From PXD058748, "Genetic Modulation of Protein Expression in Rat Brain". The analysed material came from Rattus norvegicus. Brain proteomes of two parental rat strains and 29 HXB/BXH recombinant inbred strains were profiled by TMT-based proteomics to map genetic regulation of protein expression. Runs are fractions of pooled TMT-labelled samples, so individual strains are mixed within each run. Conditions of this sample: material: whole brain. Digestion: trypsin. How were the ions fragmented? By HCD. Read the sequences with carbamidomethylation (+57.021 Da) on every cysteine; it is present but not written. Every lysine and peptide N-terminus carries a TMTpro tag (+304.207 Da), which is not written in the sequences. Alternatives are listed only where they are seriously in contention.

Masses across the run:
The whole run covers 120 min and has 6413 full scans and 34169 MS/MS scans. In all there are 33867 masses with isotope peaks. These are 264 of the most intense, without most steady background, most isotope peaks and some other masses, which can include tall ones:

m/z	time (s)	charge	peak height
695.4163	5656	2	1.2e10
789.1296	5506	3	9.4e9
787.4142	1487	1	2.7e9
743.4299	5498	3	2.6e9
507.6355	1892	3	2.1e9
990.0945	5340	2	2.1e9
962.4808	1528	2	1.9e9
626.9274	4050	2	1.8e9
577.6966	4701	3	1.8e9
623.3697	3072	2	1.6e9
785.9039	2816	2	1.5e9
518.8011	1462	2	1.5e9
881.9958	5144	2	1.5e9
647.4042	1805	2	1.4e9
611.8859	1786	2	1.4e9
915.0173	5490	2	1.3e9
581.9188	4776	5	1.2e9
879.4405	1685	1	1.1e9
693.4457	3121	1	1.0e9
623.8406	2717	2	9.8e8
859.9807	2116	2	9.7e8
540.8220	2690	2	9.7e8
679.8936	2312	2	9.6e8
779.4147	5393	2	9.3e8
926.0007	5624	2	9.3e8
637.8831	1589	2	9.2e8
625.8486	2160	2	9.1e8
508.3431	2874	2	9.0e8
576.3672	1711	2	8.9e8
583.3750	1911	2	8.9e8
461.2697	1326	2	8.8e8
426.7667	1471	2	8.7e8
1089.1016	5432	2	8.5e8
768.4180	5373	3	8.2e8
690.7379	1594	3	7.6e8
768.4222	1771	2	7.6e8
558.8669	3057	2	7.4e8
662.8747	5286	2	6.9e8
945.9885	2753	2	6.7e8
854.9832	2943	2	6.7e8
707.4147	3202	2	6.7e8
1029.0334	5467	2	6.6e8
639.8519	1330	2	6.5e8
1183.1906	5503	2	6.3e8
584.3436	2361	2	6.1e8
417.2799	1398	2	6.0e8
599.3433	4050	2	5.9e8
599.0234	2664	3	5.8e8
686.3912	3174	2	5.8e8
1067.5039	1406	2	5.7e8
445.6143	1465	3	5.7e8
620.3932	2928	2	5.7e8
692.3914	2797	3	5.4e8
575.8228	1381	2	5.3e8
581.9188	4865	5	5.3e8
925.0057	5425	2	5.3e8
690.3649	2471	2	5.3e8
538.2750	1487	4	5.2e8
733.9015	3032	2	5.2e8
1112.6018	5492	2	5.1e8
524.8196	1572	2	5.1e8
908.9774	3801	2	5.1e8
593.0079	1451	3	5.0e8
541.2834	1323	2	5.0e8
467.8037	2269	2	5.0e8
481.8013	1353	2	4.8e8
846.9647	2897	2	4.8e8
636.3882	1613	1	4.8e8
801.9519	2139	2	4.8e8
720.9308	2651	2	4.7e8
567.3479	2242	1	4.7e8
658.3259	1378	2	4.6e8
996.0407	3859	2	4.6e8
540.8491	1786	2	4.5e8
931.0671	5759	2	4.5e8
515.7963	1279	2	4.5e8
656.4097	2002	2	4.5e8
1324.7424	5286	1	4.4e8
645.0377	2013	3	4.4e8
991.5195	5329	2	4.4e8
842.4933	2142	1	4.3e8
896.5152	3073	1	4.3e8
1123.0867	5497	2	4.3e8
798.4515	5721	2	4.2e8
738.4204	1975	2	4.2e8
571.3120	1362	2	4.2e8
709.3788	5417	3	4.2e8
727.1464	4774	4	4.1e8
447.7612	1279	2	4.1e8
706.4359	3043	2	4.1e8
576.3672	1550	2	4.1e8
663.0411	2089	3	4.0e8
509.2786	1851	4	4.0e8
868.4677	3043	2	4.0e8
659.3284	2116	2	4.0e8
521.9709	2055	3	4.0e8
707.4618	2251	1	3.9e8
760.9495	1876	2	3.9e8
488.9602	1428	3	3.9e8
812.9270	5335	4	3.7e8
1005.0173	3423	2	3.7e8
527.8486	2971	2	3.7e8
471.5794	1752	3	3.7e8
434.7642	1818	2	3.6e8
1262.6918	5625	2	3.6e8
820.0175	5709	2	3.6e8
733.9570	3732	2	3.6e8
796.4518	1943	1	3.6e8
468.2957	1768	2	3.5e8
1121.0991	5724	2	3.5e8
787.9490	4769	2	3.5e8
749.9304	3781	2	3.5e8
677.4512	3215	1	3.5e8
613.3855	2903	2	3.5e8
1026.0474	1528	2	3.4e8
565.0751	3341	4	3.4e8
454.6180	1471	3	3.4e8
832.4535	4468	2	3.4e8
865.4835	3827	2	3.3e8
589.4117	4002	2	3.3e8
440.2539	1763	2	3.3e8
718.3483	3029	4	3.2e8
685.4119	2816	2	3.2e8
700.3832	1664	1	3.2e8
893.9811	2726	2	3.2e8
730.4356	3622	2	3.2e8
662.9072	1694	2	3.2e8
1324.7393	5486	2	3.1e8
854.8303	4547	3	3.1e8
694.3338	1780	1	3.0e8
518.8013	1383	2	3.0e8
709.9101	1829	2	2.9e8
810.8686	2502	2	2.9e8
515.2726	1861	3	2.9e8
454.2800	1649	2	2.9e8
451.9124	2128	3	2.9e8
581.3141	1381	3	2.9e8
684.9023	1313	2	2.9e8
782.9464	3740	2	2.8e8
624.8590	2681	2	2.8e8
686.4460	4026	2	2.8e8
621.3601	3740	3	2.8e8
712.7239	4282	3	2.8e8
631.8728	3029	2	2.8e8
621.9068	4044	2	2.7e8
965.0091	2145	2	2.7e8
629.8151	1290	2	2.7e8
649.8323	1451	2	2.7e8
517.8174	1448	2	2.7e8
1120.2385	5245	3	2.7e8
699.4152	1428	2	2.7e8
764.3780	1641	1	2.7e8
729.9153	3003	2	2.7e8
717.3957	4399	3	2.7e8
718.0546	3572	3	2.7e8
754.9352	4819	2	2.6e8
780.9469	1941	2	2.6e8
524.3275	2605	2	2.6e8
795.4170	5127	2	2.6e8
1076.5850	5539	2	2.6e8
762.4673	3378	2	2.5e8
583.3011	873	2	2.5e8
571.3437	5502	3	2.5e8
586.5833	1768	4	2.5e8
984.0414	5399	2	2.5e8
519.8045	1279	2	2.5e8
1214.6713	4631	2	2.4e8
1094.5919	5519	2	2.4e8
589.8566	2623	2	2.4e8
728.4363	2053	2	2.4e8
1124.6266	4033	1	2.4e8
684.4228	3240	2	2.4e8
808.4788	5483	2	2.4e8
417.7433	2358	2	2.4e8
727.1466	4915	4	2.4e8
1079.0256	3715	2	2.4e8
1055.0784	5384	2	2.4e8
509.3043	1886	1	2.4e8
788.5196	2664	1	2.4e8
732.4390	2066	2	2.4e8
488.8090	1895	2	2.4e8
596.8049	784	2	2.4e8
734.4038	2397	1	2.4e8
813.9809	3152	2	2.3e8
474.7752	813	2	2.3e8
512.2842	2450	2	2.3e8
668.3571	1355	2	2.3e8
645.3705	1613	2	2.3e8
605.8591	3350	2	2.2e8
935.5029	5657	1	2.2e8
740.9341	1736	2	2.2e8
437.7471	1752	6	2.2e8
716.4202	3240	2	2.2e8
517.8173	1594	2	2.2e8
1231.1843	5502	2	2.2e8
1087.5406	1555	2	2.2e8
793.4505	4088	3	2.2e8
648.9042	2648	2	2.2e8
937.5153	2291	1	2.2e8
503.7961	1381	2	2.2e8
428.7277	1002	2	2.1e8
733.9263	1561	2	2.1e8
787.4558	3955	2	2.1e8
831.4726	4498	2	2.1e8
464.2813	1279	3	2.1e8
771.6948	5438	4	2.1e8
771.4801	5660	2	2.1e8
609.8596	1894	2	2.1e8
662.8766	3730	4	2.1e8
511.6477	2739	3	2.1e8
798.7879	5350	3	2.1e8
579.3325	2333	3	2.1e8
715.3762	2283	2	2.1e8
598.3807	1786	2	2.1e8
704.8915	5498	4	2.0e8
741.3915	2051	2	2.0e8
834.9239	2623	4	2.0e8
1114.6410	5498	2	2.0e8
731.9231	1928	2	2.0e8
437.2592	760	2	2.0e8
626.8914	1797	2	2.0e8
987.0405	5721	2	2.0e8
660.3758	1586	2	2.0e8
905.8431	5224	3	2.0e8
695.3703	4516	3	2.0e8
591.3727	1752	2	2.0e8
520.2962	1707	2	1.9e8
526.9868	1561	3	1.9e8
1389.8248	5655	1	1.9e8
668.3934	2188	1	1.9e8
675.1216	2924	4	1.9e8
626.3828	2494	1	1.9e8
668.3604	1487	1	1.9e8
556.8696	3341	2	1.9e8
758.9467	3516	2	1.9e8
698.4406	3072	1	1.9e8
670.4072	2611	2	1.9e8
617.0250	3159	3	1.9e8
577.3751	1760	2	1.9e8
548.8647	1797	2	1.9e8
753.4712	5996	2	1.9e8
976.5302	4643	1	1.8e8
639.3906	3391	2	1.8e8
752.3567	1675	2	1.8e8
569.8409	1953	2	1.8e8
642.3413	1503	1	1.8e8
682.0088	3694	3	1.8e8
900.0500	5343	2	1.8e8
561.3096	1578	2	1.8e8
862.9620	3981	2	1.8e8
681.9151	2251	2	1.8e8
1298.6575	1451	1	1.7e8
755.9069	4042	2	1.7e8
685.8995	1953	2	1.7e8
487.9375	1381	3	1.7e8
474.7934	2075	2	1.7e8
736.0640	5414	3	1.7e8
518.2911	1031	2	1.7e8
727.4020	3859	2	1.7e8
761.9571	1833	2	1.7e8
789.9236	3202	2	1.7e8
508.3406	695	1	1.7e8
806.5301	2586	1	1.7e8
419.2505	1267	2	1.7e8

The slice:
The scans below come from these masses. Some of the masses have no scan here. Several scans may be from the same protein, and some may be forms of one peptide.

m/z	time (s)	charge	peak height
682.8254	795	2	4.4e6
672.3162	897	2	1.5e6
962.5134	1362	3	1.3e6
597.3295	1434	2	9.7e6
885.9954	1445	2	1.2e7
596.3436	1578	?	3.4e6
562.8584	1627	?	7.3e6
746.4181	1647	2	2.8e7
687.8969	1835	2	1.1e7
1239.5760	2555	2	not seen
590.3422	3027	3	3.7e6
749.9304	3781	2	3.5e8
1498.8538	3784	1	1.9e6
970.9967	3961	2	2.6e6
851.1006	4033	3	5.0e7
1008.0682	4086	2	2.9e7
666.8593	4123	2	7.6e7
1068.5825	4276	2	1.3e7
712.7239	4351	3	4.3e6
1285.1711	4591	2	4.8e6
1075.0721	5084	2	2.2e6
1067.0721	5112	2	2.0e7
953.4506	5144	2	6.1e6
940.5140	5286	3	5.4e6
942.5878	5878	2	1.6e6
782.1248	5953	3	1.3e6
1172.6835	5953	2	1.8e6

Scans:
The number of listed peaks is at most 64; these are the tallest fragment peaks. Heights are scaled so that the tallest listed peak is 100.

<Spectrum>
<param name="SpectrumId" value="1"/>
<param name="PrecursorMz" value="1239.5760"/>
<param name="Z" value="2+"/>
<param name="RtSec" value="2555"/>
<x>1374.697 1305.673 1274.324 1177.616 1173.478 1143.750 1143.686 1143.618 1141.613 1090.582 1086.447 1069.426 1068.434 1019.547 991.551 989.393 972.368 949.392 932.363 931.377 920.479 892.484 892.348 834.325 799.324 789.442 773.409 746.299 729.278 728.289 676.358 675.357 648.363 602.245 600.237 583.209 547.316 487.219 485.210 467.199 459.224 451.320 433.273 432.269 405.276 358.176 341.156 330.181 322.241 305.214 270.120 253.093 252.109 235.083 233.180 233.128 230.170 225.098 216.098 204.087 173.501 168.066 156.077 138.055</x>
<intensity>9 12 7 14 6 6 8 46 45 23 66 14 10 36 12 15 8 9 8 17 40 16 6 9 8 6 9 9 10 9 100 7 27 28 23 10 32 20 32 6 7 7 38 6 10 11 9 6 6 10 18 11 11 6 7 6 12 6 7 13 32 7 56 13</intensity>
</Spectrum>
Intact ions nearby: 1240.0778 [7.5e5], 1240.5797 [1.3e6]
Best hit: QNEPFVASQSPPYEDGSANH [very strong, 99%]
From: Potassium channel subfamily K member 1 (Kcnk1, Q9Z2T2)
Identified fragments:
* 156.077 = y1
* 216.098 = internal SQ
* 252.109 = y2-H2O
* 253.093 = y2-NH3
* 270.120 = y2
* 305.214 = whole tag
* 341.156 = y3
* 358.176 = internal PPY
* 405.276 = a1
* 433.273 = b1
* 467.199 = y5-H2O
* 485.210 = y5
* 487.219 = internal PPYE
* 547.316 = b2
* 583.209 = y6-NH3
* 600.237 = y6
* 602.245 = internal PPYED
* 648.363 = a3
* 676.358 = b3
* 729.278 = y7
* 773.409 = b4
* 892.348 = y8
* 892.484 = a5
* 920.479 = b5
* 972.368 = y9-NH3
* 989.393 = y9
* 991.551 = a6
* 1019.547 = b6
* 1068.434 = y10-H2O
* 1069.426 = y10-NH3
* 1086.447 = y10
* 1090.582 = b7
* 1173.478 = y11
* 1177.616 = b8
* 1305.673 = b9
* 1374.697 = b10-H2O

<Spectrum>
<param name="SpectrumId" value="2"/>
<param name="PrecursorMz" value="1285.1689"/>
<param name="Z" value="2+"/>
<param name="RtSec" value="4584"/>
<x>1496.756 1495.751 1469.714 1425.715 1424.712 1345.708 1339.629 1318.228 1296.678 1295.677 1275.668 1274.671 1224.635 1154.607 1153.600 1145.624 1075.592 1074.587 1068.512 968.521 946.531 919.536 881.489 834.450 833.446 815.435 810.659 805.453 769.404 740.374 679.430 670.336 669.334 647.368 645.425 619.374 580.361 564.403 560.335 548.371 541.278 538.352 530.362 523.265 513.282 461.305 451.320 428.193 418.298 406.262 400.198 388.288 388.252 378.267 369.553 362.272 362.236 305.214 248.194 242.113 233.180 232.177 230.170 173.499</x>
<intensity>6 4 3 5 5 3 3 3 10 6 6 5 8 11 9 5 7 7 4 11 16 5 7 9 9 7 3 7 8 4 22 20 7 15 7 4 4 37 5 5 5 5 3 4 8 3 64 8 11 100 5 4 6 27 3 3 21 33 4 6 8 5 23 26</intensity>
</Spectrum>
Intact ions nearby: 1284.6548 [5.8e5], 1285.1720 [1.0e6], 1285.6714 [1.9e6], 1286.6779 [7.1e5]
Best hit: TPGSWLQAEAAGQSSDDIK [very strong, 99%]
From: WAS/WASL-interacting protein family member 3 (Wipf3, Q9Z0G8)
Identified fragments:
* 242.113 = internal PGS
* 305.214 = whole tag
* 378.267 = a1
* 406.262 = b1
* 428.193 = internal PGSW
* 451.320 = y1
* 541.278 = internal PGSWL
* 560.335 = b3
* 564.403 = y2
* 619.374 = a4
* 647.368 = b4
* 669.334 = internal PGSWLQ
* 679.430 = y3
* 805.453 = a5
* 815.435 = b5-H2O
* 833.446 = b5
* 834.450 = b5 M+1
* 881.489 = y5
* 946.531 = b6
* 968.521 = y6
* 1074.587 = b7
* 1075.592 = b7 M+1
* 1145.624 = b8
* 1153.600 = y8
* 1154.607 = y8 M+1
* 1224.635 = y9
* 1274.671 = b9
* 1275.668 = b9 M+1
* 1295.677 = y10
* 1345.708 = b10
* 1424.712 = y11
* 1425.715 = y11 M+1
* 1495.751 = y12
* 1496.756 = y12 M+1

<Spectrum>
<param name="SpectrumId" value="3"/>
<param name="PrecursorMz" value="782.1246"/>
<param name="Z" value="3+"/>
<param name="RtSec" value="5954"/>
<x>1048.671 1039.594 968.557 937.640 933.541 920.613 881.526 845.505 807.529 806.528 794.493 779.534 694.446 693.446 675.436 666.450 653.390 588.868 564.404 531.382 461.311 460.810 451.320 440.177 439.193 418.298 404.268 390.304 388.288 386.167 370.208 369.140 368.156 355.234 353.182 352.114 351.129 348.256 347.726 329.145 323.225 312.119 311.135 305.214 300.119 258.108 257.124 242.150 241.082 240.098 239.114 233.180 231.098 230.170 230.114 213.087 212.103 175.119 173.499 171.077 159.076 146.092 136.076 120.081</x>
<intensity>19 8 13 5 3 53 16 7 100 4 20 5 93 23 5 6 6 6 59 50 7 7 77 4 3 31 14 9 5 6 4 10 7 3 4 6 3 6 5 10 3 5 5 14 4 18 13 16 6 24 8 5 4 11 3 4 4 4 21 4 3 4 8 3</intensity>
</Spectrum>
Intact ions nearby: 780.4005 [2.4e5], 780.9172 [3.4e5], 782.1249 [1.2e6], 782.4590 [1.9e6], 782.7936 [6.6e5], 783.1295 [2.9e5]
Best hit: LLYLLQQEASSTELK [very strong, 99%]
From: Armadillo repeat-containing protein 8 (Armc8, F1M943)
Identified fragments:
* 136.076 = immonium Y
* 159.076 = internal AS
* 213.087 = internal TE-H2O
* 230.114 = internal QE-CO
* 231.098 = internal TE
* 240.098 = internal QE-H2O
* 242.150 = internal LQ
* 257.124 = internal QQ
* 258.108 = internal QE
* 305.214 = whole tag
* 311.135 = internal QEA-H2O
* 329.145 = internal QEA
* 355.234 = internal LLQ
* 368.156 = internal QQE-H2O
* 370.208 = internal LQQ
* 386.167 = internal QQE
* 390.304 = a1
* 418.298 = b1
* 451.320 = y1
* 531.382 = b2
* 564.404 = y2
* 666.450 = a3
* 675.436 = y3-H2O
* 693.446 = y3
* 694.446 = b3
* 779.534 = a4
* 794.493 = y4
* 807.529 = b4
* 881.526 = y5
* 920.613 = b5
* 968.557 = y6
* 1039.594 = y7
* 1048.671 = b6

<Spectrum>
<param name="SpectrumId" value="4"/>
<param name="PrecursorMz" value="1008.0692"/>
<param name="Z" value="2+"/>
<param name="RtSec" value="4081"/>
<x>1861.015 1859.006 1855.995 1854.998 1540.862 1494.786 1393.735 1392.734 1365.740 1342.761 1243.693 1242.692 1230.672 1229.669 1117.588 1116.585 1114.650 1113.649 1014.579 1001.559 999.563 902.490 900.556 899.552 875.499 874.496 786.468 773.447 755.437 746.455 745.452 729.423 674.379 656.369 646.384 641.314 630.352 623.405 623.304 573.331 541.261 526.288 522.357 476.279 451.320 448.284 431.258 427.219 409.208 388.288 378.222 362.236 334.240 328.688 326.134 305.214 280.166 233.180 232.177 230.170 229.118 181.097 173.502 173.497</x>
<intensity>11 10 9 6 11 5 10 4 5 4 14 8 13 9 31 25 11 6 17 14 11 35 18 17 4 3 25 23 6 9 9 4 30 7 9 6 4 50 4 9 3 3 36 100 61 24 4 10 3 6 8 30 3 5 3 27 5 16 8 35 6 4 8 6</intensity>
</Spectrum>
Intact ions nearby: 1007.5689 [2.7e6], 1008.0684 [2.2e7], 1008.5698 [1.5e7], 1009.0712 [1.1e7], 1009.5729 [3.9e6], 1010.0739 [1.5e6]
Best hit: GNPTVEVDLYTAK [very strong, 99%]
From: Alpha-enolase (Eno1, P04764)
Identified fragments:
* 229.118 = internal VE
* 305.214 = whole tag
* 334.240 = a1
* 362.236 = b1
* 427.219 = internal PTVE
* 448.284 = a2
* 451.320 = y1
* 476.279 = b2
* 522.357 = y2
* 526.288 = internal PTVEV
* 573.331 = b3
* 623.405 = y3
* 641.314 = internal PTVEVD
* 646.384 = a4
* 656.369 = b4-H2O
* 674.379 = b4
* 745.452 = a5
* 755.437 = b5-H2O
* 773.447 = b5
* 786.468 = y4
* 874.496 = a6
* 899.552 = y5
* 900.556 = y5 M+1
* 902.490 = b6
* 999.563 = precursor-NH3++
* 1001.559 = b7
* 1014.579 = y6
* 1113.649 = y7
* 1116.585 = b8
* 1117.588 = b8 M+1
* 1229.669 = b9
* 1230.672 = b9 M+1
* 1242.692 = y8
* 1392.734 = b10

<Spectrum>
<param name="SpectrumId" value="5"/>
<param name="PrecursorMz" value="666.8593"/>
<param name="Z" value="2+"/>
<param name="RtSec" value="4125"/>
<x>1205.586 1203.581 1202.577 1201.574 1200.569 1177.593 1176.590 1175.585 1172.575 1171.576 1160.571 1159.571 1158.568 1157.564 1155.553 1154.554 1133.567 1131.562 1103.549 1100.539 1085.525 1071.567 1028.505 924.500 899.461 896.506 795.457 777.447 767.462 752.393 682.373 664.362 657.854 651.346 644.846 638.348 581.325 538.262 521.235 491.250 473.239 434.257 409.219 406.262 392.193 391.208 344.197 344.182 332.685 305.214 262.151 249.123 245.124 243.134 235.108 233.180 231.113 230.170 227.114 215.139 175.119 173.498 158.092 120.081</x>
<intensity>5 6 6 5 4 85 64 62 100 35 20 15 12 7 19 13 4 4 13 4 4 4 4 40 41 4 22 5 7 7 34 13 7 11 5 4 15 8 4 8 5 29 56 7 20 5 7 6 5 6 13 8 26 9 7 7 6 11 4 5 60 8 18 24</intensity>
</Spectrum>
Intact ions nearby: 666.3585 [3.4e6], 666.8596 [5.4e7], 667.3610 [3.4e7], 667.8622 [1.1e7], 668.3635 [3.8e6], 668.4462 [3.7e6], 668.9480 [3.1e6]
Best hit: EFTLEFSR [very strong, 99%]
From: Sarcoplasmic/endoplasmic reticulum calcium ATPase 2 (Atp2a2, P11507) (or a close relative)
Identified fragments:
* 120.081 = immonium F
* 158.092 = y1-NH3
* 175.119 = y1
* 215.139 = internal TL
* 231.113 = internal FT-H2O
* 235.108 = internal FS
* 243.134 = internal LE
* 245.124 = y2-NH3
* 249.123 = internal FT
* 262.151 = y2
* 305.214 = whole tag
* 344.182 = internal TLE
* 391.208 = y3-H2O
* 392.193 = y3-NH3
* 406.262 = a1
* 409.219 = y3
* 434.257 = b1
* 491.250 = internal FTLE
* 521.235 = y4-NH3
* 538.262 = y4
* 581.325 = b2
* 651.346 = y5
* 657.854 = precursor-H2O++
* 664.362 = b3-H2O
* 682.373 = b3
* 752.393 = y6
* 767.462 = a4
* 777.447 = b4-H2O
* 795.457 = b4
* 896.506 = a5
* 899.461 = y7
* 924.500 = b5
* 1071.567 = b6

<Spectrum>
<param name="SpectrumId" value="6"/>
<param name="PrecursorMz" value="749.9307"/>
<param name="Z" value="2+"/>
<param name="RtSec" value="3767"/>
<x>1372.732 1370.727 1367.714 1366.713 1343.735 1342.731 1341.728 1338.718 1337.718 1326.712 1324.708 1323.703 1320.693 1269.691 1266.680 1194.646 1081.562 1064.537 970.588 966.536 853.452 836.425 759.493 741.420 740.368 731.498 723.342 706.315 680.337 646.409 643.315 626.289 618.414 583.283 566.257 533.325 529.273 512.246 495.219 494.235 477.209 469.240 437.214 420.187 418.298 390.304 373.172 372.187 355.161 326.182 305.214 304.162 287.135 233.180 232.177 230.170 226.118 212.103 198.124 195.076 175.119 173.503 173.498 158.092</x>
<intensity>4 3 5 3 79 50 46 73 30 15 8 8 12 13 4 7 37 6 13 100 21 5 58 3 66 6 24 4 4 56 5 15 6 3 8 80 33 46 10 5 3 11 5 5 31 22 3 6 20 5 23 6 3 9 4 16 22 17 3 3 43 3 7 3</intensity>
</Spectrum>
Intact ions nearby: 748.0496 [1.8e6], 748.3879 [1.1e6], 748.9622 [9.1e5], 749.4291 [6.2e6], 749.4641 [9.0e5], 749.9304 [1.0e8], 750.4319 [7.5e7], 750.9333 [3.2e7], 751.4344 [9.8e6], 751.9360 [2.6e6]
Best hit: IDIIPNPQER [very strong, 99%]
From: Heat shock protein HSP 90-beta (Hsp90ab1, P34058)
Identified fragments:
* 158.092 = y1-NH3
* 175.119 = y1
* 198.124 = internal PQ-CO
* 212.103 = internal PN
* 226.118 = internal PQ
* 287.135 = y2-NH3
* 304.162 = y2
* 305.214 = whole tag
* 355.161 = internal PQE
* 390.304 = a1
* 418.298 = b1
* 437.214 = internal PNPQ
* 512.246 = y4-NH3
* 529.273 = y4
* 533.325 = b2
* 566.257 = internal PNPQE
* 618.414 = a3
* 626.289 = y5-NH3
* 643.315 = y5
* 646.409 = b3
* 723.342 = y6-NH3
* 731.498 = a4
* 740.368 = y6
* 741.420 = precursor-NH3++
* 759.493 = b4
* 836.425 = y7-NH3
* 853.452 = y7
* 966.536 = y8
* 970.588 = b6
* 1064.537 = y9-NH3
* 1081.562 = y9

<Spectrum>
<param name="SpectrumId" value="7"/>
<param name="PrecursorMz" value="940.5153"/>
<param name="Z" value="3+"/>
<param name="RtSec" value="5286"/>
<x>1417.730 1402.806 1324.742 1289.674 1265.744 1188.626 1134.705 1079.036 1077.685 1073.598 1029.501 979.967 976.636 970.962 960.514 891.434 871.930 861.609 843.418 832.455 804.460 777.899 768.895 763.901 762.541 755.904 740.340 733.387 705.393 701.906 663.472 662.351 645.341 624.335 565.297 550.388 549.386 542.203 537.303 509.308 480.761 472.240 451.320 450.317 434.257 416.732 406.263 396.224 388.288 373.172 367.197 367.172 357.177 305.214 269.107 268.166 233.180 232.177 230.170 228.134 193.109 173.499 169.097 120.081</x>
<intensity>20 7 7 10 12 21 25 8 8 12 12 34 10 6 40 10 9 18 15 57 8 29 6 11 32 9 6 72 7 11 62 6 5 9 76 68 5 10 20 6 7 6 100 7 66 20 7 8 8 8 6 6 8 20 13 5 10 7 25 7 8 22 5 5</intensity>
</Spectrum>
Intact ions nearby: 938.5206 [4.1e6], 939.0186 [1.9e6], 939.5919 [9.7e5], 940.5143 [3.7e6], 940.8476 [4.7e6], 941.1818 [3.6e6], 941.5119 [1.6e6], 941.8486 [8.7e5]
Best hit: EMPAVQLDTQHMGTDVVIVK [very strong, 99%]
From: SPRY domain-containing protein 7 (Spryd7, Q5M7T2)
Identified fragments:
* 169.097 = internal PA
* 228.134 = internal VQ
* 268.166 = internal PAV
* 269.107 = internal HM
* 305.214 = whole tag
* 357.177 = internal QLD
* 367.172 = internal TQH
* 373.172 = internal GTDV
* 396.224 = internal PAVQ
* 406.263 = a1
* 434.257 = b1
* 451.320 = y1
* 509.308 = internal PAVQL
* 537.303 = a2
* 550.388 = y2
* 565.297 = b2
* 624.335 = internal PAVQLD
* 662.351 = b3
* 663.472 = y3
* 701.906 = y10++
* 705.393 = a4
* 733.387 = b4
* 762.541 = y4
* 768.895 = b11-H2O++
* 777.899 = b11++
* 804.460 = a5
* 832.455 = b5
* 843.418 = b12++
* 861.609 = y5
* 871.930 = b13++
* 960.514 = b6
* 970.962 = b15-H2O++
* 976.636 = y6
* 979.967 = b15++
* 1029.501 = b16++
* 1073.598 = b7
* 1077.685 = y7
* 1079.036 = b17++
* 1134.705 = y8
* 1188.626 = b8
* 1265.744 = y9
* 1289.674 = b9
* 1402.806 = y10
* 1417.730 = b10

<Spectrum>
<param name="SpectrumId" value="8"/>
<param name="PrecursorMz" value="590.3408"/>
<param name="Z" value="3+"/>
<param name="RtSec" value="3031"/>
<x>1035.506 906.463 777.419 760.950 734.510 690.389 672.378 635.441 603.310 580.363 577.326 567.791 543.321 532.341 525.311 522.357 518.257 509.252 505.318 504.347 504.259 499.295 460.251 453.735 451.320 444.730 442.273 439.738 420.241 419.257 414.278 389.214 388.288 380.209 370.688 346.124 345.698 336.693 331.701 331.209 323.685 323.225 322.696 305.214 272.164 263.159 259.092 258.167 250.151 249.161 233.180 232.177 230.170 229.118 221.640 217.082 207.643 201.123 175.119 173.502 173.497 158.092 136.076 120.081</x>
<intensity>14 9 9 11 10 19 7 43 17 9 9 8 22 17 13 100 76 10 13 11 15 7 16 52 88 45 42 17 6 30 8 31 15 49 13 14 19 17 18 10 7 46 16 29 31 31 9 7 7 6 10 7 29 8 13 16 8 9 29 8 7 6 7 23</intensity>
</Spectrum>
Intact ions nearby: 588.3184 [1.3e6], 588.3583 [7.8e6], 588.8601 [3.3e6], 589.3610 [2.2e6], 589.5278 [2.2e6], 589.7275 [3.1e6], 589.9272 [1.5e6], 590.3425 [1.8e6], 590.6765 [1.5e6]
Best hit: HTFSEEVLAK [very strong, 99%]
From: Pentatricopeptide repeat-containing protein 2, mitochondrial (Ptcd2, A0A8I5ZPV5)
Identified fragments:
* 120.081 = immonium F
* 201.123 = internal EV-CO
* 217.082 = internal SE
* 221.640 = b1++
* 229.118 = internal EV
* 259.092 = internal EE
* 263.159 = b2-H2O++
* 272.164 = b2++
* 305.214 = whole tag
* 336.693 = b3-H2O++
* 345.698 = b3++
* 346.124 = internal SEE
* 380.209 = b4-H2O++
* 389.214 = b4++
* 414.278 = a1
* 442.273 = b1
* 444.730 = b5-H2O++
* 451.320 = y1
* 453.735 = b5++
* 504.347 = y2-H2O
* 509.252 = b6-H2O++
* 518.257 = b6++
* 522.357 = y2
* 525.311 = b2-H2O
* 543.321 = b2
* 567.791 = b7++
* 635.441 = y3
* 672.378 = b3-H2O
* 690.389 = b3
* 734.510 = y4
* 777.419 = b4
* 906.463 = b5
* 1035.506 = b6

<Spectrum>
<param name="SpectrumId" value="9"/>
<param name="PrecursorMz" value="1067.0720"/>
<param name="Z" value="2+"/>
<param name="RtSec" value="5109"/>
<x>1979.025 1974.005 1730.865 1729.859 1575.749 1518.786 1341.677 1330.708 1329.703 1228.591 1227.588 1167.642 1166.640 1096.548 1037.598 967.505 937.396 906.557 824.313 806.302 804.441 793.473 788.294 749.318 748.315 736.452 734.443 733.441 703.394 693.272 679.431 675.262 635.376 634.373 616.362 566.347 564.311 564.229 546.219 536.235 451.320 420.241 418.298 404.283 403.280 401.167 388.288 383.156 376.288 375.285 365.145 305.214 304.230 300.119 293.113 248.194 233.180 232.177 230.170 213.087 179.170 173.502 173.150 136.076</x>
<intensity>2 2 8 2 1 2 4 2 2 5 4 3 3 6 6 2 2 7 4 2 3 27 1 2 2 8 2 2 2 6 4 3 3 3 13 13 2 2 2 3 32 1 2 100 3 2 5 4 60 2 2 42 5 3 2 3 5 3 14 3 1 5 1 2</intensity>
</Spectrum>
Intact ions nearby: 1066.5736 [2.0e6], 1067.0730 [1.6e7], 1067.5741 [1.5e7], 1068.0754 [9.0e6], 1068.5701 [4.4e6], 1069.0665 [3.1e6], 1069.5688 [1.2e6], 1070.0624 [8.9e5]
Best hit: VPDSTYEMIGGLDK [very strong, 99%]
From: 26S proteasome regulatory subunit 8 (Psmc5, P62198)
Identified fragments:
* 136.076 = immonium Y
* 213.087 = internal PD
* 293.113 = internal YE
* 300.119 = internal PDS
* 305.214 = whole tag
* 376.288 = a1
* 401.167 = internal PDST
* 404.283 = b1
* 451.320 = y1
* 564.229 = internal PDSTY
* 566.347 = y2
* 616.362 = b3
* 679.431 = y3
* 693.272 = internal PDSTYE
* 703.394 = b4
* 736.452 = y4
* 793.473 = y5
* 804.441 = b5
* 906.557 = y6
* 967.505 = b6
* 1037.598 = y7
* 1096.548 = b7
* 1166.640 = y8
* 1167.642 = y8 M+1
* 1227.588 = b8
* 1228.591 = b8 M+1
* 1329.703 = y9
* 1330.708 = y9 M+1
* 1729.859 = y13

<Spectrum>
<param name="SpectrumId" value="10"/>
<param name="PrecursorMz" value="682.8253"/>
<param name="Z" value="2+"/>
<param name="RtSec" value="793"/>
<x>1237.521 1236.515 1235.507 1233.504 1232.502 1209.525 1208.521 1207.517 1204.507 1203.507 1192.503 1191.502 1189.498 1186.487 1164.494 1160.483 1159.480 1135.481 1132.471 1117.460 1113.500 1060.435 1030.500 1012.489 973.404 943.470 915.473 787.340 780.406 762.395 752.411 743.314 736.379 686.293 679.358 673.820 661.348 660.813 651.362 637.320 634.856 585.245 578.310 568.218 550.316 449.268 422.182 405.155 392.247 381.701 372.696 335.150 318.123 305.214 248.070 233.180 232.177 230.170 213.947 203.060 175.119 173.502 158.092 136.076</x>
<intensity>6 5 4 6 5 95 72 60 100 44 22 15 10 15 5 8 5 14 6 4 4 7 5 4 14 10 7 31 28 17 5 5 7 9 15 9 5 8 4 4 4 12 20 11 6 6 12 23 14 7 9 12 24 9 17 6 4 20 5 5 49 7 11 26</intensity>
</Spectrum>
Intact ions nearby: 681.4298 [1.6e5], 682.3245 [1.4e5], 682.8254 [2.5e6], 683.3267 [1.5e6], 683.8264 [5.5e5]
Best hit: SGETTYSCR [very strong, 99%]
From: E3 ubiquitin-protein ligase (Ubr1, D5MTG9)
Identified fragments:
* 136.076 = immonium Y
* 158.092 = y1-NH3
* 175.119 = y1
* 305.214 = whole tag
* 318.123 = y2-NH3
* 335.150 = y2
* 392.247 = b1
* 405.155 = y3-NH3
* 422.182 = y3
* 449.268 = b2
* 550.316 = a3
* 568.218 = y4-NH3
* 578.310 = b3
* 585.245 = y4
* 651.362 = a4
* 661.348 = b4-H2O
* 673.820 = precursor-H2O++
* 679.358 = b4
* 686.293 = y5
* 752.411 = a5
* 762.395 = b5-H2O
* 780.406 = b5
* 787.340 = y6
* 915.473 = a6
* 943.470 = b6
* 973.404 = y8
* 1012.489 = b7-H2O
* 1030.500 = b7

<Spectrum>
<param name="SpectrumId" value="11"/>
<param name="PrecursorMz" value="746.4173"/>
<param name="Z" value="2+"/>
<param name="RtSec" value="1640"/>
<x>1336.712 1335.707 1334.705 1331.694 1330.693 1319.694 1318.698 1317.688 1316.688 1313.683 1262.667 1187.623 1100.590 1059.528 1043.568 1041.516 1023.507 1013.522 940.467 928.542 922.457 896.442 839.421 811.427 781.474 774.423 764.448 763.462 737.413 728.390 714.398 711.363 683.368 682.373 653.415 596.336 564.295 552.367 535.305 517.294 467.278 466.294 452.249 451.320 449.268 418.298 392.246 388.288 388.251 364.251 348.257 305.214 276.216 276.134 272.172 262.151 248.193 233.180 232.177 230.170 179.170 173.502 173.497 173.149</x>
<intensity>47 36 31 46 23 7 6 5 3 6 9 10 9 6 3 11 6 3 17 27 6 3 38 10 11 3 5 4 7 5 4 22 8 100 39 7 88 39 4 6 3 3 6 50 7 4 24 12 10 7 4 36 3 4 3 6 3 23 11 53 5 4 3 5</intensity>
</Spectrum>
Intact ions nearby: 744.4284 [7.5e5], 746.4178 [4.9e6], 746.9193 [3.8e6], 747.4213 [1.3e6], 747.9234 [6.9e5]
Best hit: M[Oxidation]STAQTTK [weak, 60%]
From: RCG39316 (rCG_39316, A6I6K8), if the peptide is right
Identified fragments:
* 305.214 = whole tag
* 451.320 = y1
* 452.249 = b1
* 552.367 = y2
* 653.415 = y3
* 683.368 = a4
* 711.363 = b4
* 737.413 = precursor-H2O++
* 763.462 = y4-H2O
* 764.448 = y4-NH3
* 781.474 = y4
* 811.427 = a5
* 839.421 = b5
* 922.457 = b6-H2O
* 940.467 = b6
* 1013.522 = a7
* 1023.507 = b7-H2O
* 1041.516 = b7

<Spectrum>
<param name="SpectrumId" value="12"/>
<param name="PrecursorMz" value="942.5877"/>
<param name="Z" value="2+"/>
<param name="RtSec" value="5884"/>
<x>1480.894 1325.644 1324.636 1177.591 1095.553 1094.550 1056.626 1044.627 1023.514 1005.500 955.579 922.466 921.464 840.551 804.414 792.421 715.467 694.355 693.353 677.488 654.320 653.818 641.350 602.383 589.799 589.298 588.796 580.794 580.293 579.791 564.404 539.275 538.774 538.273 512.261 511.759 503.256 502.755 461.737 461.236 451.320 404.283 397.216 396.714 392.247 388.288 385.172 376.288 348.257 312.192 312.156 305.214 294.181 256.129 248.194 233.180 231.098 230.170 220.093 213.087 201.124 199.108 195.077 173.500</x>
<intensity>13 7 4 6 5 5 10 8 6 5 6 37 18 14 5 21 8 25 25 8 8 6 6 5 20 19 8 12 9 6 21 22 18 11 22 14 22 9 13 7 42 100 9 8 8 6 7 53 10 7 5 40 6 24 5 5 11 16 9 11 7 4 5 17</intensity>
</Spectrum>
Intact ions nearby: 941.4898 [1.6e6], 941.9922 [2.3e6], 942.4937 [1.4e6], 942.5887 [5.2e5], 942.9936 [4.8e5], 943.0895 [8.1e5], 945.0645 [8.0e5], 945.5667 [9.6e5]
Best hit: VPTLLTDYILK [very strong, 99%]
From: Fasciculation and elongation protein zeta-1 (Fez1, P97577)
Identified fragments:
* 294.181 = internal PTL-H2O
* 305.214 = whole tag
* 312.192 = internal PTL
* 376.288 = a1
* 404.283 = b1
* 451.320 = y1
* 564.404 = y2
* 602.383 = b3
* 641.350 = internal PTLLTD
* 677.488 = y3
* 715.467 = b4
* 840.551 = y4
* 955.579 = y5
* 1044.627 = b7
* 1056.626 = y6
* 1480.894 = y10

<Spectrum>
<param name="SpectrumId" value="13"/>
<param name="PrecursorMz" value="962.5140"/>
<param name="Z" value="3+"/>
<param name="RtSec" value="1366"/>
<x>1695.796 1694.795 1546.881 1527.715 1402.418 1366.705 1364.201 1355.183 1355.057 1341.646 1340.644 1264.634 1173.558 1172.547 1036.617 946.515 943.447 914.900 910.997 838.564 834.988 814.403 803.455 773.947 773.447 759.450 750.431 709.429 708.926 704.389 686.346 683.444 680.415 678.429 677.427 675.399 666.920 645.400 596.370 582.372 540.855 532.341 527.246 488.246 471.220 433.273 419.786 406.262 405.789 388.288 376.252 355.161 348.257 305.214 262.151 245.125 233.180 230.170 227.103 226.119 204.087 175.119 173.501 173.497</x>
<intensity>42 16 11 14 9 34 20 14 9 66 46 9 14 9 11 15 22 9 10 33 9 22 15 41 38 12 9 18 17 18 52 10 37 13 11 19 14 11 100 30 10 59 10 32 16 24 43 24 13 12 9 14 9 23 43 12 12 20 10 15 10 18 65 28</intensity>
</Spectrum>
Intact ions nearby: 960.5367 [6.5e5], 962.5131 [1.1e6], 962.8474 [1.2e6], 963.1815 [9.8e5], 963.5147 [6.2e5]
Best hit: TKPQQPAGEPATQEQPTPESR [very strong, 99%]
From: Rabphilin-3A (Rph3a, F1LPB9)
Identified fragments:
* 175.119 = y1
* 226.119 = internal PQ
* 227.103 = internal EP
* 245.125 = y2-NH3
* 262.151 = y2
* 305.214 = whole tag
* 355.161 = internal EQP
* 406.262 = b1
* 419.786 = b2++
* 471.220 = y4-NH3
* 488.246 = y4
* 527.246 = y9-H2O++
* 532.341 = b4++
* 596.370 = b5++
* 680.415 = b7++
* 686.346 = y6
* 708.926 = b8++
* 709.429 = b8++ M+1
* 773.447 = b9++
* 773.947 = b9++ M+1
* 814.403 = y7
* 838.564 = b2
* 943.447 = y8
* 1172.547 = y10
* 1340.644 = y12
* 1341.646 = y12 M+1
* 1694.795 = y16

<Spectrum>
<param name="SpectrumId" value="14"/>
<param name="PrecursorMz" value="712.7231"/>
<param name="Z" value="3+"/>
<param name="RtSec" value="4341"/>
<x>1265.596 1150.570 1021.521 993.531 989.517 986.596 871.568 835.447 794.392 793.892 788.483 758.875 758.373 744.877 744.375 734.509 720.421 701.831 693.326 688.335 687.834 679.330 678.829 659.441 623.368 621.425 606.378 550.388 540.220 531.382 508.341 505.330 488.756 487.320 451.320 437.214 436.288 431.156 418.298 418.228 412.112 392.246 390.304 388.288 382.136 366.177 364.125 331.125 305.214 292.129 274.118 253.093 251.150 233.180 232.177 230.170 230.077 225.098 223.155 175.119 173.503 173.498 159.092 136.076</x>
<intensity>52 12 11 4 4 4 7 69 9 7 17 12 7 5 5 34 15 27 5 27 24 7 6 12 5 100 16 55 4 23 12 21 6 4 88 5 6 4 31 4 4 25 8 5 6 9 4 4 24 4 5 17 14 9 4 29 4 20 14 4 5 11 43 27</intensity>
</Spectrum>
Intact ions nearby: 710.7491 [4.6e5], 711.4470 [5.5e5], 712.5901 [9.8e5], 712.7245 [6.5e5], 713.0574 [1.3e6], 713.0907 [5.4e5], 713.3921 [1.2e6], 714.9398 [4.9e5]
Best hit: SLTNDWEDHLAVK [very strong, 99%]
From: Heat shock protein HSP 90-beta (Hsp90ab1, P34058)
Identified fragments:
* 159.092 = immonium W
* 223.155 = internal HL-CO
* 225.098 = internal DH-CO
* 230.077 = internal ND
* 251.150 = internal HL
* 253.093 = internal DH
* 305.214 = whole tag
* 331.125 = internal TND
* 364.125 = internal EDH-H2O
* 366.177 = internal DHL
* 382.136 = internal EDH
* 392.246 = b1
* 431.156 = internal DWE
* 436.288 = y5++
* 437.214 = internal DHLA
* 451.320 = y1
* 487.320 = b2-H2O
* 505.330 = b2
* 550.388 = y2
* 606.378 = b3
* 621.425 = y3
* 701.831 = b9++
* 720.421 = b4
* 734.509 = y4
* 758.373 = b10++
* 758.875 = b10++ M+1
* 793.892 = b11++
* 794.392 = b11++ M+1
* 835.447 = b5
* 871.568 = y5
* 986.596 = y6
* 993.531 = a6
* 1021.521 = b6
* 1150.570 = b7
* 1265.596 = b8

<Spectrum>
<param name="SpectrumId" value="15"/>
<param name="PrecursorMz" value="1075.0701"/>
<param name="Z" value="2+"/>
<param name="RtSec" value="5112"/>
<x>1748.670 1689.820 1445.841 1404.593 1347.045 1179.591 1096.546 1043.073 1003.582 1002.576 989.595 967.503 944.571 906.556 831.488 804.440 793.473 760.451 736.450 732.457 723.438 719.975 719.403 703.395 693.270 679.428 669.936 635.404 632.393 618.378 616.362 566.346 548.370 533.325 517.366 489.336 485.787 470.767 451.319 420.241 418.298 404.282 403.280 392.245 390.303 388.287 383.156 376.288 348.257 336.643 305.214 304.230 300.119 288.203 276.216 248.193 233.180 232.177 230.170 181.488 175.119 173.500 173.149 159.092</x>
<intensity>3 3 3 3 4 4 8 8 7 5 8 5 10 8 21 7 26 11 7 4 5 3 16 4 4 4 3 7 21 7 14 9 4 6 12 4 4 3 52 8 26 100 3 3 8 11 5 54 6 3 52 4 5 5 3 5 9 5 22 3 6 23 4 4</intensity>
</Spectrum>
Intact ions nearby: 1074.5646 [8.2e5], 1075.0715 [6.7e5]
Against scan 9, this peptide measures about 16.00 Da heavier. Recurring here: that scan's b6, b7, y1, y2, y3, y4, y5 and y6.
Best hit: VPDSTYEM[Oxidation]IGGLDK [very strong, 99%]
From: 26S proteasome regulatory subunit 8 (Psmc5, P62198)
Identified fragments:
* 300.119 = internal PDS
* 305.214 = whole tag
* 376.288 = a1
* 404.282 = b1
* 451.319 = y1
* 566.346 = y2
* 616.362 = b3
* 679.428 = y3
* 693.270 = internal PDSTYE
* 703.395 = b4
* 736.450 = y4
* 793.473 = y5
* 804.440 = b5
* 906.556 = y6
* 967.503 = b6
* 989.595 = y7-CH4SO
* 1043.073 = precursor-CH4SO++
* 1096.546 = b7
* 1179.591 = b8-CH4SO

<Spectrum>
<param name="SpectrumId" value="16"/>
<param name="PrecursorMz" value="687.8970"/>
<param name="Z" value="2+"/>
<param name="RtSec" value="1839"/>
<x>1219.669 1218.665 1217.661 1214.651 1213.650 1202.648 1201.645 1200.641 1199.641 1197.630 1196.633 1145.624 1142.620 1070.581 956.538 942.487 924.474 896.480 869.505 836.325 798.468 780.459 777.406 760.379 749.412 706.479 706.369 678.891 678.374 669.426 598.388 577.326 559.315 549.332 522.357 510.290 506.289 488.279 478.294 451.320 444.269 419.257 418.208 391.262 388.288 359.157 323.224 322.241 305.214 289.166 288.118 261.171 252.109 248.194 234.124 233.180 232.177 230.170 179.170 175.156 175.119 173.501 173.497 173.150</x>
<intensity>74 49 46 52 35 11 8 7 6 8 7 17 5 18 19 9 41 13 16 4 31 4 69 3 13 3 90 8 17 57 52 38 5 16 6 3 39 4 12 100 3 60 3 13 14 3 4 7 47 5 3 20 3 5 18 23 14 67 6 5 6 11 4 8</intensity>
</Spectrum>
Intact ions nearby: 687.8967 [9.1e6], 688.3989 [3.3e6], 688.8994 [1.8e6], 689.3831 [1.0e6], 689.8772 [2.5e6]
Best hit: NSAEAFK [very strong, 99%]
From: YY1 associated factor 2 (Yaf2, D3ZII7)
Identified fragments:
* 288.118 = internal SAE
* 305.214 = whole tag
* 359.157 = internal SAEA
* 391.262 = a1
* 419.257 = b1
* 451.320 = y1
* 478.294 = a2
* 488.279 = b2-H2O
* 506.289 = b2
* 549.332 = a3
* 559.315 = b3-H2O
* 577.326 = b3
* 598.388 = y2
* 669.426 = y3
* 678.374 = a4
* 678.891 = precursor-H2O++
* 706.369 = b4
* 749.412 = a5
* 760.379 = b5-NH3
* 777.406 = b5
* 780.459 = y4-H2O
* 798.468 = y4
* 869.505 = y5
* 896.480 = a6
* 924.474 = b6
* 956.538 = y6

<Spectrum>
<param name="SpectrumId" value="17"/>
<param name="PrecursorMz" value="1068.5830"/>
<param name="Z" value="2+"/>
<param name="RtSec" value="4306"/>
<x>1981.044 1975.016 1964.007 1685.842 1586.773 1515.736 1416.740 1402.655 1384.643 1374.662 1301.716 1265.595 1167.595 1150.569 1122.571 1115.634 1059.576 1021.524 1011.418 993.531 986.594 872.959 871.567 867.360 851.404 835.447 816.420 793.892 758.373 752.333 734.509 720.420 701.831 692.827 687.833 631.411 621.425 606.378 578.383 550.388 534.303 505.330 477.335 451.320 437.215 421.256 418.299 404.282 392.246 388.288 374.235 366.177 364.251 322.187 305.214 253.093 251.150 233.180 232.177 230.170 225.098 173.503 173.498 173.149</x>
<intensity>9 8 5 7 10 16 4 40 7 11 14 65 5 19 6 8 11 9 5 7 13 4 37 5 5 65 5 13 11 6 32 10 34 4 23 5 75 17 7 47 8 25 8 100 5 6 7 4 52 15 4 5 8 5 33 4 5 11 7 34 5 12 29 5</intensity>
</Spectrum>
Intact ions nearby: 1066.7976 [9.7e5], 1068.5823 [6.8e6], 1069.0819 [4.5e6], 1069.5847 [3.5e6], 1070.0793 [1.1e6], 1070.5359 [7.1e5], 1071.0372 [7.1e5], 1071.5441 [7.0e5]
The same neutral mass as scan 14, in a different charge state. Recurring here: that scan's b10++, b11++, y1, y2, y3, y4, y5 and y6.
Best hit: SLTNDWEDHLAVK [very strong, 99%]
From: Heat shock protein HSP 90-beta (Hsp90ab1, P34058)
Identified fragments:
* 225.098 = internal DH-CO
* 251.150 = internal HL
* 253.093 = internal DH
* 305.214 = whole tag
* 322.187 = internal HLA
* 364.251 = a1
* 366.177 = internal DHL
* 392.246 = b1
* 421.256 = internal HLAV
* 437.215 = internal DHLA
* 451.320 = y1
* 477.335 = a2
* 505.330 = b2
* 550.388 = y2
* 578.383 = a3
* 606.378 = b3
* 621.425 = y3
* 692.827 = b9-H2O++
* 701.831 = b9++
* 720.420 = b4
* 734.509 = y4
* 758.373 = b10++
* 793.892 = b11++
* 816.420 = y11++
* 835.447 = b5
* 871.567 = y5
* 872.959 = y12++
* 986.594 = y6
* 993.531 = a6
* 1021.524 = b6
* 1059.576 = precursor-H2O++
* 1115.634 = y7
* 1122.571 = a7
* 1150.569 = b7
* 1265.595 = b8
* 1301.716 = y8
* 1374.662 = a9
* 1384.643 = b9-H2O
* 1402.655 = b9
* 1416.740 = y9
* 1515.736 = b10
* 1586.773 = b11
* 1685.842 = b12

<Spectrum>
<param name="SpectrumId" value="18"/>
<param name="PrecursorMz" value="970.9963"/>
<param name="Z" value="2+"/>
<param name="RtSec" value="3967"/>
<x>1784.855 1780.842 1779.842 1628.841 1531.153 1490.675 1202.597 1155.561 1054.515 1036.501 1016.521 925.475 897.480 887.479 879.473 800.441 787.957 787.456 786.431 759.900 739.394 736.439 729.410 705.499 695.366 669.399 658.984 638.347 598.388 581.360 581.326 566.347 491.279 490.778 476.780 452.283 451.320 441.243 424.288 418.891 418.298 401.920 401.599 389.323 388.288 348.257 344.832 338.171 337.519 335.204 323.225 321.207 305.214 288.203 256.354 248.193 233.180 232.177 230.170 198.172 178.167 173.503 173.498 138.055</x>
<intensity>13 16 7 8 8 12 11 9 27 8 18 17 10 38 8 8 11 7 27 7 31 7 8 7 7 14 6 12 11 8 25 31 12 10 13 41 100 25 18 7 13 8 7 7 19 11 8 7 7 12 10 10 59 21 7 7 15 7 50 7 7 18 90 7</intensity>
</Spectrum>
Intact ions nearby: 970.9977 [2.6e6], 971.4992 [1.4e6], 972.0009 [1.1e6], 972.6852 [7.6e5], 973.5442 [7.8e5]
Best hit: FEGTWETGYDK [very strong, 99%]
From: Adhesion G protein-coupled receptor L1 (Adgrl1, O88917)
Identified fragments:
* 305.214 = whole tag
* 424.288 = a1
* 451.320 = y1
* 452.283 = b1
* 566.347 = y2
* 581.326 = b2
* 638.347 = b3
* 729.410 = y3
* 739.394 = b4
* 786.431 = y4
* 887.479 = y5
* 897.480 = a5
* 925.475 = b5
* 1016.521 = y6
* 1036.501 = b6-H2O
* 1054.515 = b6
* 1155.561 = b7
* 1202.597 = y7
* 1490.675 = b10

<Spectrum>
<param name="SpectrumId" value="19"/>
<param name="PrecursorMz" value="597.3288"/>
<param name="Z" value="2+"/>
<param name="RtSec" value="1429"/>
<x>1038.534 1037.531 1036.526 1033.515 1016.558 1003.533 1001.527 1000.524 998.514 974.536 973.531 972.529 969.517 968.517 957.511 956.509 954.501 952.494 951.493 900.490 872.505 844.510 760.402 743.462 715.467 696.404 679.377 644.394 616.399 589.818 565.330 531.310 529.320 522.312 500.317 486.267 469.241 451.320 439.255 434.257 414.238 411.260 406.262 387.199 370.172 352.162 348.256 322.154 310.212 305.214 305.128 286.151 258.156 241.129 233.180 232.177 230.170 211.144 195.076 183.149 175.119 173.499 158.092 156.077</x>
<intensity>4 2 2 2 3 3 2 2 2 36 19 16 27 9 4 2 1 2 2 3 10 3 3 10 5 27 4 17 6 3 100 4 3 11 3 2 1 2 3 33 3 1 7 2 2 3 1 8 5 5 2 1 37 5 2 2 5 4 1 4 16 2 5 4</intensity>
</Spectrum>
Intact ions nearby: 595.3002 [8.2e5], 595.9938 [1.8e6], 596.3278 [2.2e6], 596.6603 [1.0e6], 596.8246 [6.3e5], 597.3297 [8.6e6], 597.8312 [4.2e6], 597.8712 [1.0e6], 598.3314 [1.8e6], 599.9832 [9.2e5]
Best hit: EPIVEM[Oxidation]R [very strong, 99%]
From: Neural cell adhesion molecule 2 (Ncam2, Q6RKB3)
Identified fragments:
* 158.092 = y1-NH3
* 175.119 = y1
* 258.156 = y2-CH4SO
* 305.128 = y2-NH3
* 305.214 = whole tag
* 310.212 = internal PIV
* 322.154 = y2
* 387.199 = y3-CH4SO
* 406.262 = a1
* 434.257 = b1
* 439.255 = internal PIVE
* 486.267 = y4-CH4SO
* 531.310 = b2
* 565.330 = precursor-CH4SO++
* 616.399 = a3
* 644.394 = b3
* 696.404 = y6-CH4SO
* 715.467 = a4
* 743.462 = b4
* 760.402 = y6
* 844.510 = a5
* 872.505 = b5
* 1001.527 = b6-H2O

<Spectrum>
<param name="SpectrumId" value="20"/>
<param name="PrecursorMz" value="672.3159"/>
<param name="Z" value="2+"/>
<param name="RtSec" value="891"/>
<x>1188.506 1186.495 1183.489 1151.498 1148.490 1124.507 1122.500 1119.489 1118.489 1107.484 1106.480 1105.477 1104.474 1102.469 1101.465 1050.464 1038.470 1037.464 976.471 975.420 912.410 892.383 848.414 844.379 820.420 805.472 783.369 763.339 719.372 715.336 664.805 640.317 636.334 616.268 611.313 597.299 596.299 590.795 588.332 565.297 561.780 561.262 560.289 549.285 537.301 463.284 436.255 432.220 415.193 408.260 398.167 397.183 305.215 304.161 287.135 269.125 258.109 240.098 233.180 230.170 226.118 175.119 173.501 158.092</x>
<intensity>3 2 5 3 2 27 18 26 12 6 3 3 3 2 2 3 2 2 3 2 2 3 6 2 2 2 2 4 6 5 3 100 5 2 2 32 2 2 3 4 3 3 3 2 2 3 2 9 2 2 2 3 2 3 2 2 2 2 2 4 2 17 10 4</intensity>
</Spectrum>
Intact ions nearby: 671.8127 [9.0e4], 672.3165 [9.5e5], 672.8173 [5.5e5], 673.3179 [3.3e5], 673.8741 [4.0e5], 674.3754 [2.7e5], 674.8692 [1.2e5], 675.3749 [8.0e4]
Best hit: MEAM[Oxidation]EQER [strong, 85%]
From: Rabphilin-3A (Rph3a, F1LPB9)
Identified fragments:
* 158.092 = y1-NH3
* 175.119 = y1
* 287.135 = y2-NH3
* 304.161 = y2
* 305.215 = whole tag
* 408.260 = a1
* 415.193 = y3-NH3
* 432.220 = y3
* 436.255 = b1
* 537.301 = a2
* 561.262 = y4
* 565.297 = b2
* 636.334 = b3
* 640.317 = precursor-CH4SO++
* 715.336 = y6-CH4SO
* 719.372 = b4-CH4SO
* 783.369 = b4
* 844.379 = y7-CH4SO
* 848.414 = b5-CH4SO
* 912.410 = b5
* 976.471 = b6-CH4SO
* 1151.498 = b7-H2O

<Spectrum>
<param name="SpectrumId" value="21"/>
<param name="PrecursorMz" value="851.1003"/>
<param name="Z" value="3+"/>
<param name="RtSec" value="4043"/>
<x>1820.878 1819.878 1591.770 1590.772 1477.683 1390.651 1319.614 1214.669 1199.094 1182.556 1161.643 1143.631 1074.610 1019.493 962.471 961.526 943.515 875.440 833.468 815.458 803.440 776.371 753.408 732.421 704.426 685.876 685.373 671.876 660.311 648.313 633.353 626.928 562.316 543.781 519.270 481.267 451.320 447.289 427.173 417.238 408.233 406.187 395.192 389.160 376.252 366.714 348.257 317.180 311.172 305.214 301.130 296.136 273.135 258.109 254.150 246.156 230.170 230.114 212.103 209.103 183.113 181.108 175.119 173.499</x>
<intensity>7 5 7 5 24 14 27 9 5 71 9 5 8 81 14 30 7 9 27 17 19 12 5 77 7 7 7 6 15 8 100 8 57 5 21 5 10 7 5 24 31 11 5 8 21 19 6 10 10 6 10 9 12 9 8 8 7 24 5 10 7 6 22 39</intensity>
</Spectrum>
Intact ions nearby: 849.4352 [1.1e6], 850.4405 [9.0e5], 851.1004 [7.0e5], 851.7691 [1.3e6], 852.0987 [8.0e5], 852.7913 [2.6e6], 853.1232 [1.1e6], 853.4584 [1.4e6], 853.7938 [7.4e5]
Best hit: AADAVTQISAHYGSVQEICAR [very strong, 99%]
From: Plasma membrane calcium-transporting ATPase 4 (Atp2b4, Q64542)
Identified fragments:
* 175.119 = y1
* 181.108 = internal AH-CO
* 209.103 = internal AH
* 212.103 = internal TQ-H2O
* 230.114 = internal TQ
* 246.156 = y2
* 258.109 = internal QE
* 273.135 = internal HY-CO
* 296.136 = internal SAH
* 301.130 = internal HY
* 305.214 = whole tag
* 348.257 = a1
* 376.252 = b1
* 389.160 = y3-NH3
* 406.187 = y3
* 447.289 = b2
* 519.270 = y4
* 562.316 = b3
* 633.353 = b4
* 648.313 = y5
* 660.311 = y11++
* 685.373 = b11++
* 685.876 = b11++ M+1
* 704.426 = a5
* 732.421 = b5
* 776.371 = y6
* 815.458 = b6-H2O
* 833.468 = b6
* 875.440 = y7
* 943.515 = b7-H2O
* 961.526 = b7
* 962.471 = y8
* 1019.493 = y9
* 1074.610 = b8
* 1143.631 = b9-H2O
* 1161.643 = b9
* 1182.556 = y10
* 1214.669 = b10-H2O
* 1319.614 = y11
* 1390.651 = y12
* 1477.683 = y13
* 1590.772 = y14
* 1591.770 = y14 M+1
* 1819.878 = y16
* 1820.878 = y16 M+1

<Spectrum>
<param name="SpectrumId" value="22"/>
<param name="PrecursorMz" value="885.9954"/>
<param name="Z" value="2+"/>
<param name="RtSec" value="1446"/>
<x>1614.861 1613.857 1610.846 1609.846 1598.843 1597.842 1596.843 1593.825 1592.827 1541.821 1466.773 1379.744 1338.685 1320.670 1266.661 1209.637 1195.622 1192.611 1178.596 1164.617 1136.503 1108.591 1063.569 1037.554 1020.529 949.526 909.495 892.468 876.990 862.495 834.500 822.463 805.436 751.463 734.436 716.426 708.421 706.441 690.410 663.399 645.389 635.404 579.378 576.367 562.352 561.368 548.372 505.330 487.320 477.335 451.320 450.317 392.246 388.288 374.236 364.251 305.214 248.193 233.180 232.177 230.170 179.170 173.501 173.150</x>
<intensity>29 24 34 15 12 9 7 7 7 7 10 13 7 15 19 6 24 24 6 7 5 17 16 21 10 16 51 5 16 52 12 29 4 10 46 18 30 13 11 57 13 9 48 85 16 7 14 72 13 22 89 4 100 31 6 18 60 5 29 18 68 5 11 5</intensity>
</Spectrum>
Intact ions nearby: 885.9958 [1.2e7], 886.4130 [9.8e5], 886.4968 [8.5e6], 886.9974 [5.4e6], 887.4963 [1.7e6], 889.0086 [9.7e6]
Best hit: SLASAQSNEQK [very strong, 99%]
From: GPN-loop GTPase (Gpn1, A0A8I6ATM7)
Identified fragments:
* 305.214 = whole tag
* 364.251 = a1
* 392.246 = b1
* 451.320 = y1
* 477.335 = a2
* 487.320 = b2-H2O
* 505.330 = b2
* 548.372 = a3
* 561.368 = y2-H2O
* 562.352 = y2-NH3
* 576.367 = b3
* 579.378 = y2
* 635.404 = a4
* 645.389 = b4-H2O
* 663.399 = b4
* 690.410 = y3-H2O
* 706.441 = a5
* 708.421 = y3
* 716.426 = b5-H2O
* 734.436 = b5
* 805.436 = y4-NH3
* 822.463 = y4
* 834.500 = a6
* 862.495 = b6
* 876.990 = precursor-H2O++
* 892.468 = y5-NH3
* 909.495 = y5
* 949.526 = b7
* 1020.529 = y6-NH3
* 1037.554 = y6
* 1063.569 = b8
* 1108.591 = y7
* 1164.617 = a9
* 1178.596 = y8-NH3
* 1192.611 = b9
* 1195.622 = y8
* 1266.661 = y9
* 1320.670 = b10
* 1379.744 = y10

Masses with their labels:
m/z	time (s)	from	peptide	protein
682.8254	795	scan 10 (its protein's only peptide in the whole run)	SGETTYSCR	Ubr1 (rests on one peptide)
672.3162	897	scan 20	MEAM[Oxidation]EQER	Rph3a
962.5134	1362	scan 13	TKPQQPAGEPATQEQPTPESR	Rph3a
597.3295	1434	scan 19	EPIVEM[Oxidation]R	Ncam2
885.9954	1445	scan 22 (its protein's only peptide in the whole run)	SLASAQSNEQK	Gpn1 (rests on one peptide)
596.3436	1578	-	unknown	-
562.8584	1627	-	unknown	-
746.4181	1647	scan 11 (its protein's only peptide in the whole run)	M[Oxidation]STAQTTK (uncertain)	RCG39316 (A6I6K8), if the peptide is right (rests on one peptide)
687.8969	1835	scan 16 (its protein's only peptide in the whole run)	NSAEAFK	Yaf2 (rests on one peptide)
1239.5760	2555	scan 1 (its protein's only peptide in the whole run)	QNEPFVASQSPPYEDGSANH	Kcnk1 (rests on one peptide)
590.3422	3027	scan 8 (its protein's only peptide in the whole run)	HTFSEEVLAK	Ptcd2 (rests on one peptide)
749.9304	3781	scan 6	IDIIPNPQER	Hsp90ab1
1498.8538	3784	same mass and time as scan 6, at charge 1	IDIIPNPQER	Hsp90ab1
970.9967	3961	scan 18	FEGTWETGYDK	Adgrl1
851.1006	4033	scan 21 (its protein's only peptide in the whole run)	AADAVTQISAHYGSVQEICAR	Atp2b4 (rests on one peptide)
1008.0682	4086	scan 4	GNPTVEVDLYTAK	Eno1
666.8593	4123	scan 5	EFTLEFSR	Atp2a2 (or a close relative)
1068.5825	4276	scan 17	SLTNDWEDHLAVK	Hsp90ab1
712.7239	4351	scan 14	SLTNDWEDHLAVK	Hsp90ab1
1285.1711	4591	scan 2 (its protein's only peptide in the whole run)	TPGSWLQAEAAGQSSDDIK	Wipf3 (rests on one peptide)
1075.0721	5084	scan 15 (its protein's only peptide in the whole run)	VPDSTYEM[Oxidation]IGGLDK	Psmc5 (rests on one peptide)
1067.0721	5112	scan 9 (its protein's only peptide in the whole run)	VPDSTYEMIGGLDK	Psmc5 (rests on one peptide)
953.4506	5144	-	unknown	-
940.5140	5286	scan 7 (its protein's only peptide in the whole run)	EMPAVQLDTQHMGTDVVIVK	Spryd7 (rests on one peptide)
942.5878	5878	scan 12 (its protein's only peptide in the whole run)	VPTLLTDYILK	Fez1 (rests on one peptide)
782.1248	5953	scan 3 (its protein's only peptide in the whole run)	LLYLLQQEASSTELK	Armc8 (rests on one peptide)
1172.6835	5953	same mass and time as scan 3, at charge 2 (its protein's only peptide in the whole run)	LLYLLQQEASSTELK	Armc8 (rests on one peptide)

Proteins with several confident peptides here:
- Scans 6, 14 and 17: 2 peptides of Heat shock protein HSP 90-beta (Hsp90ab1, P34058). These scans cover residues 73-82 and 307-319 of its 724 residues.
- Scans 13 and 20: 2 peptides of Rabphilin-3A (Rph3a, F1LPB9). These scans cover residues 64-71 and 172-192 of its 684 residues.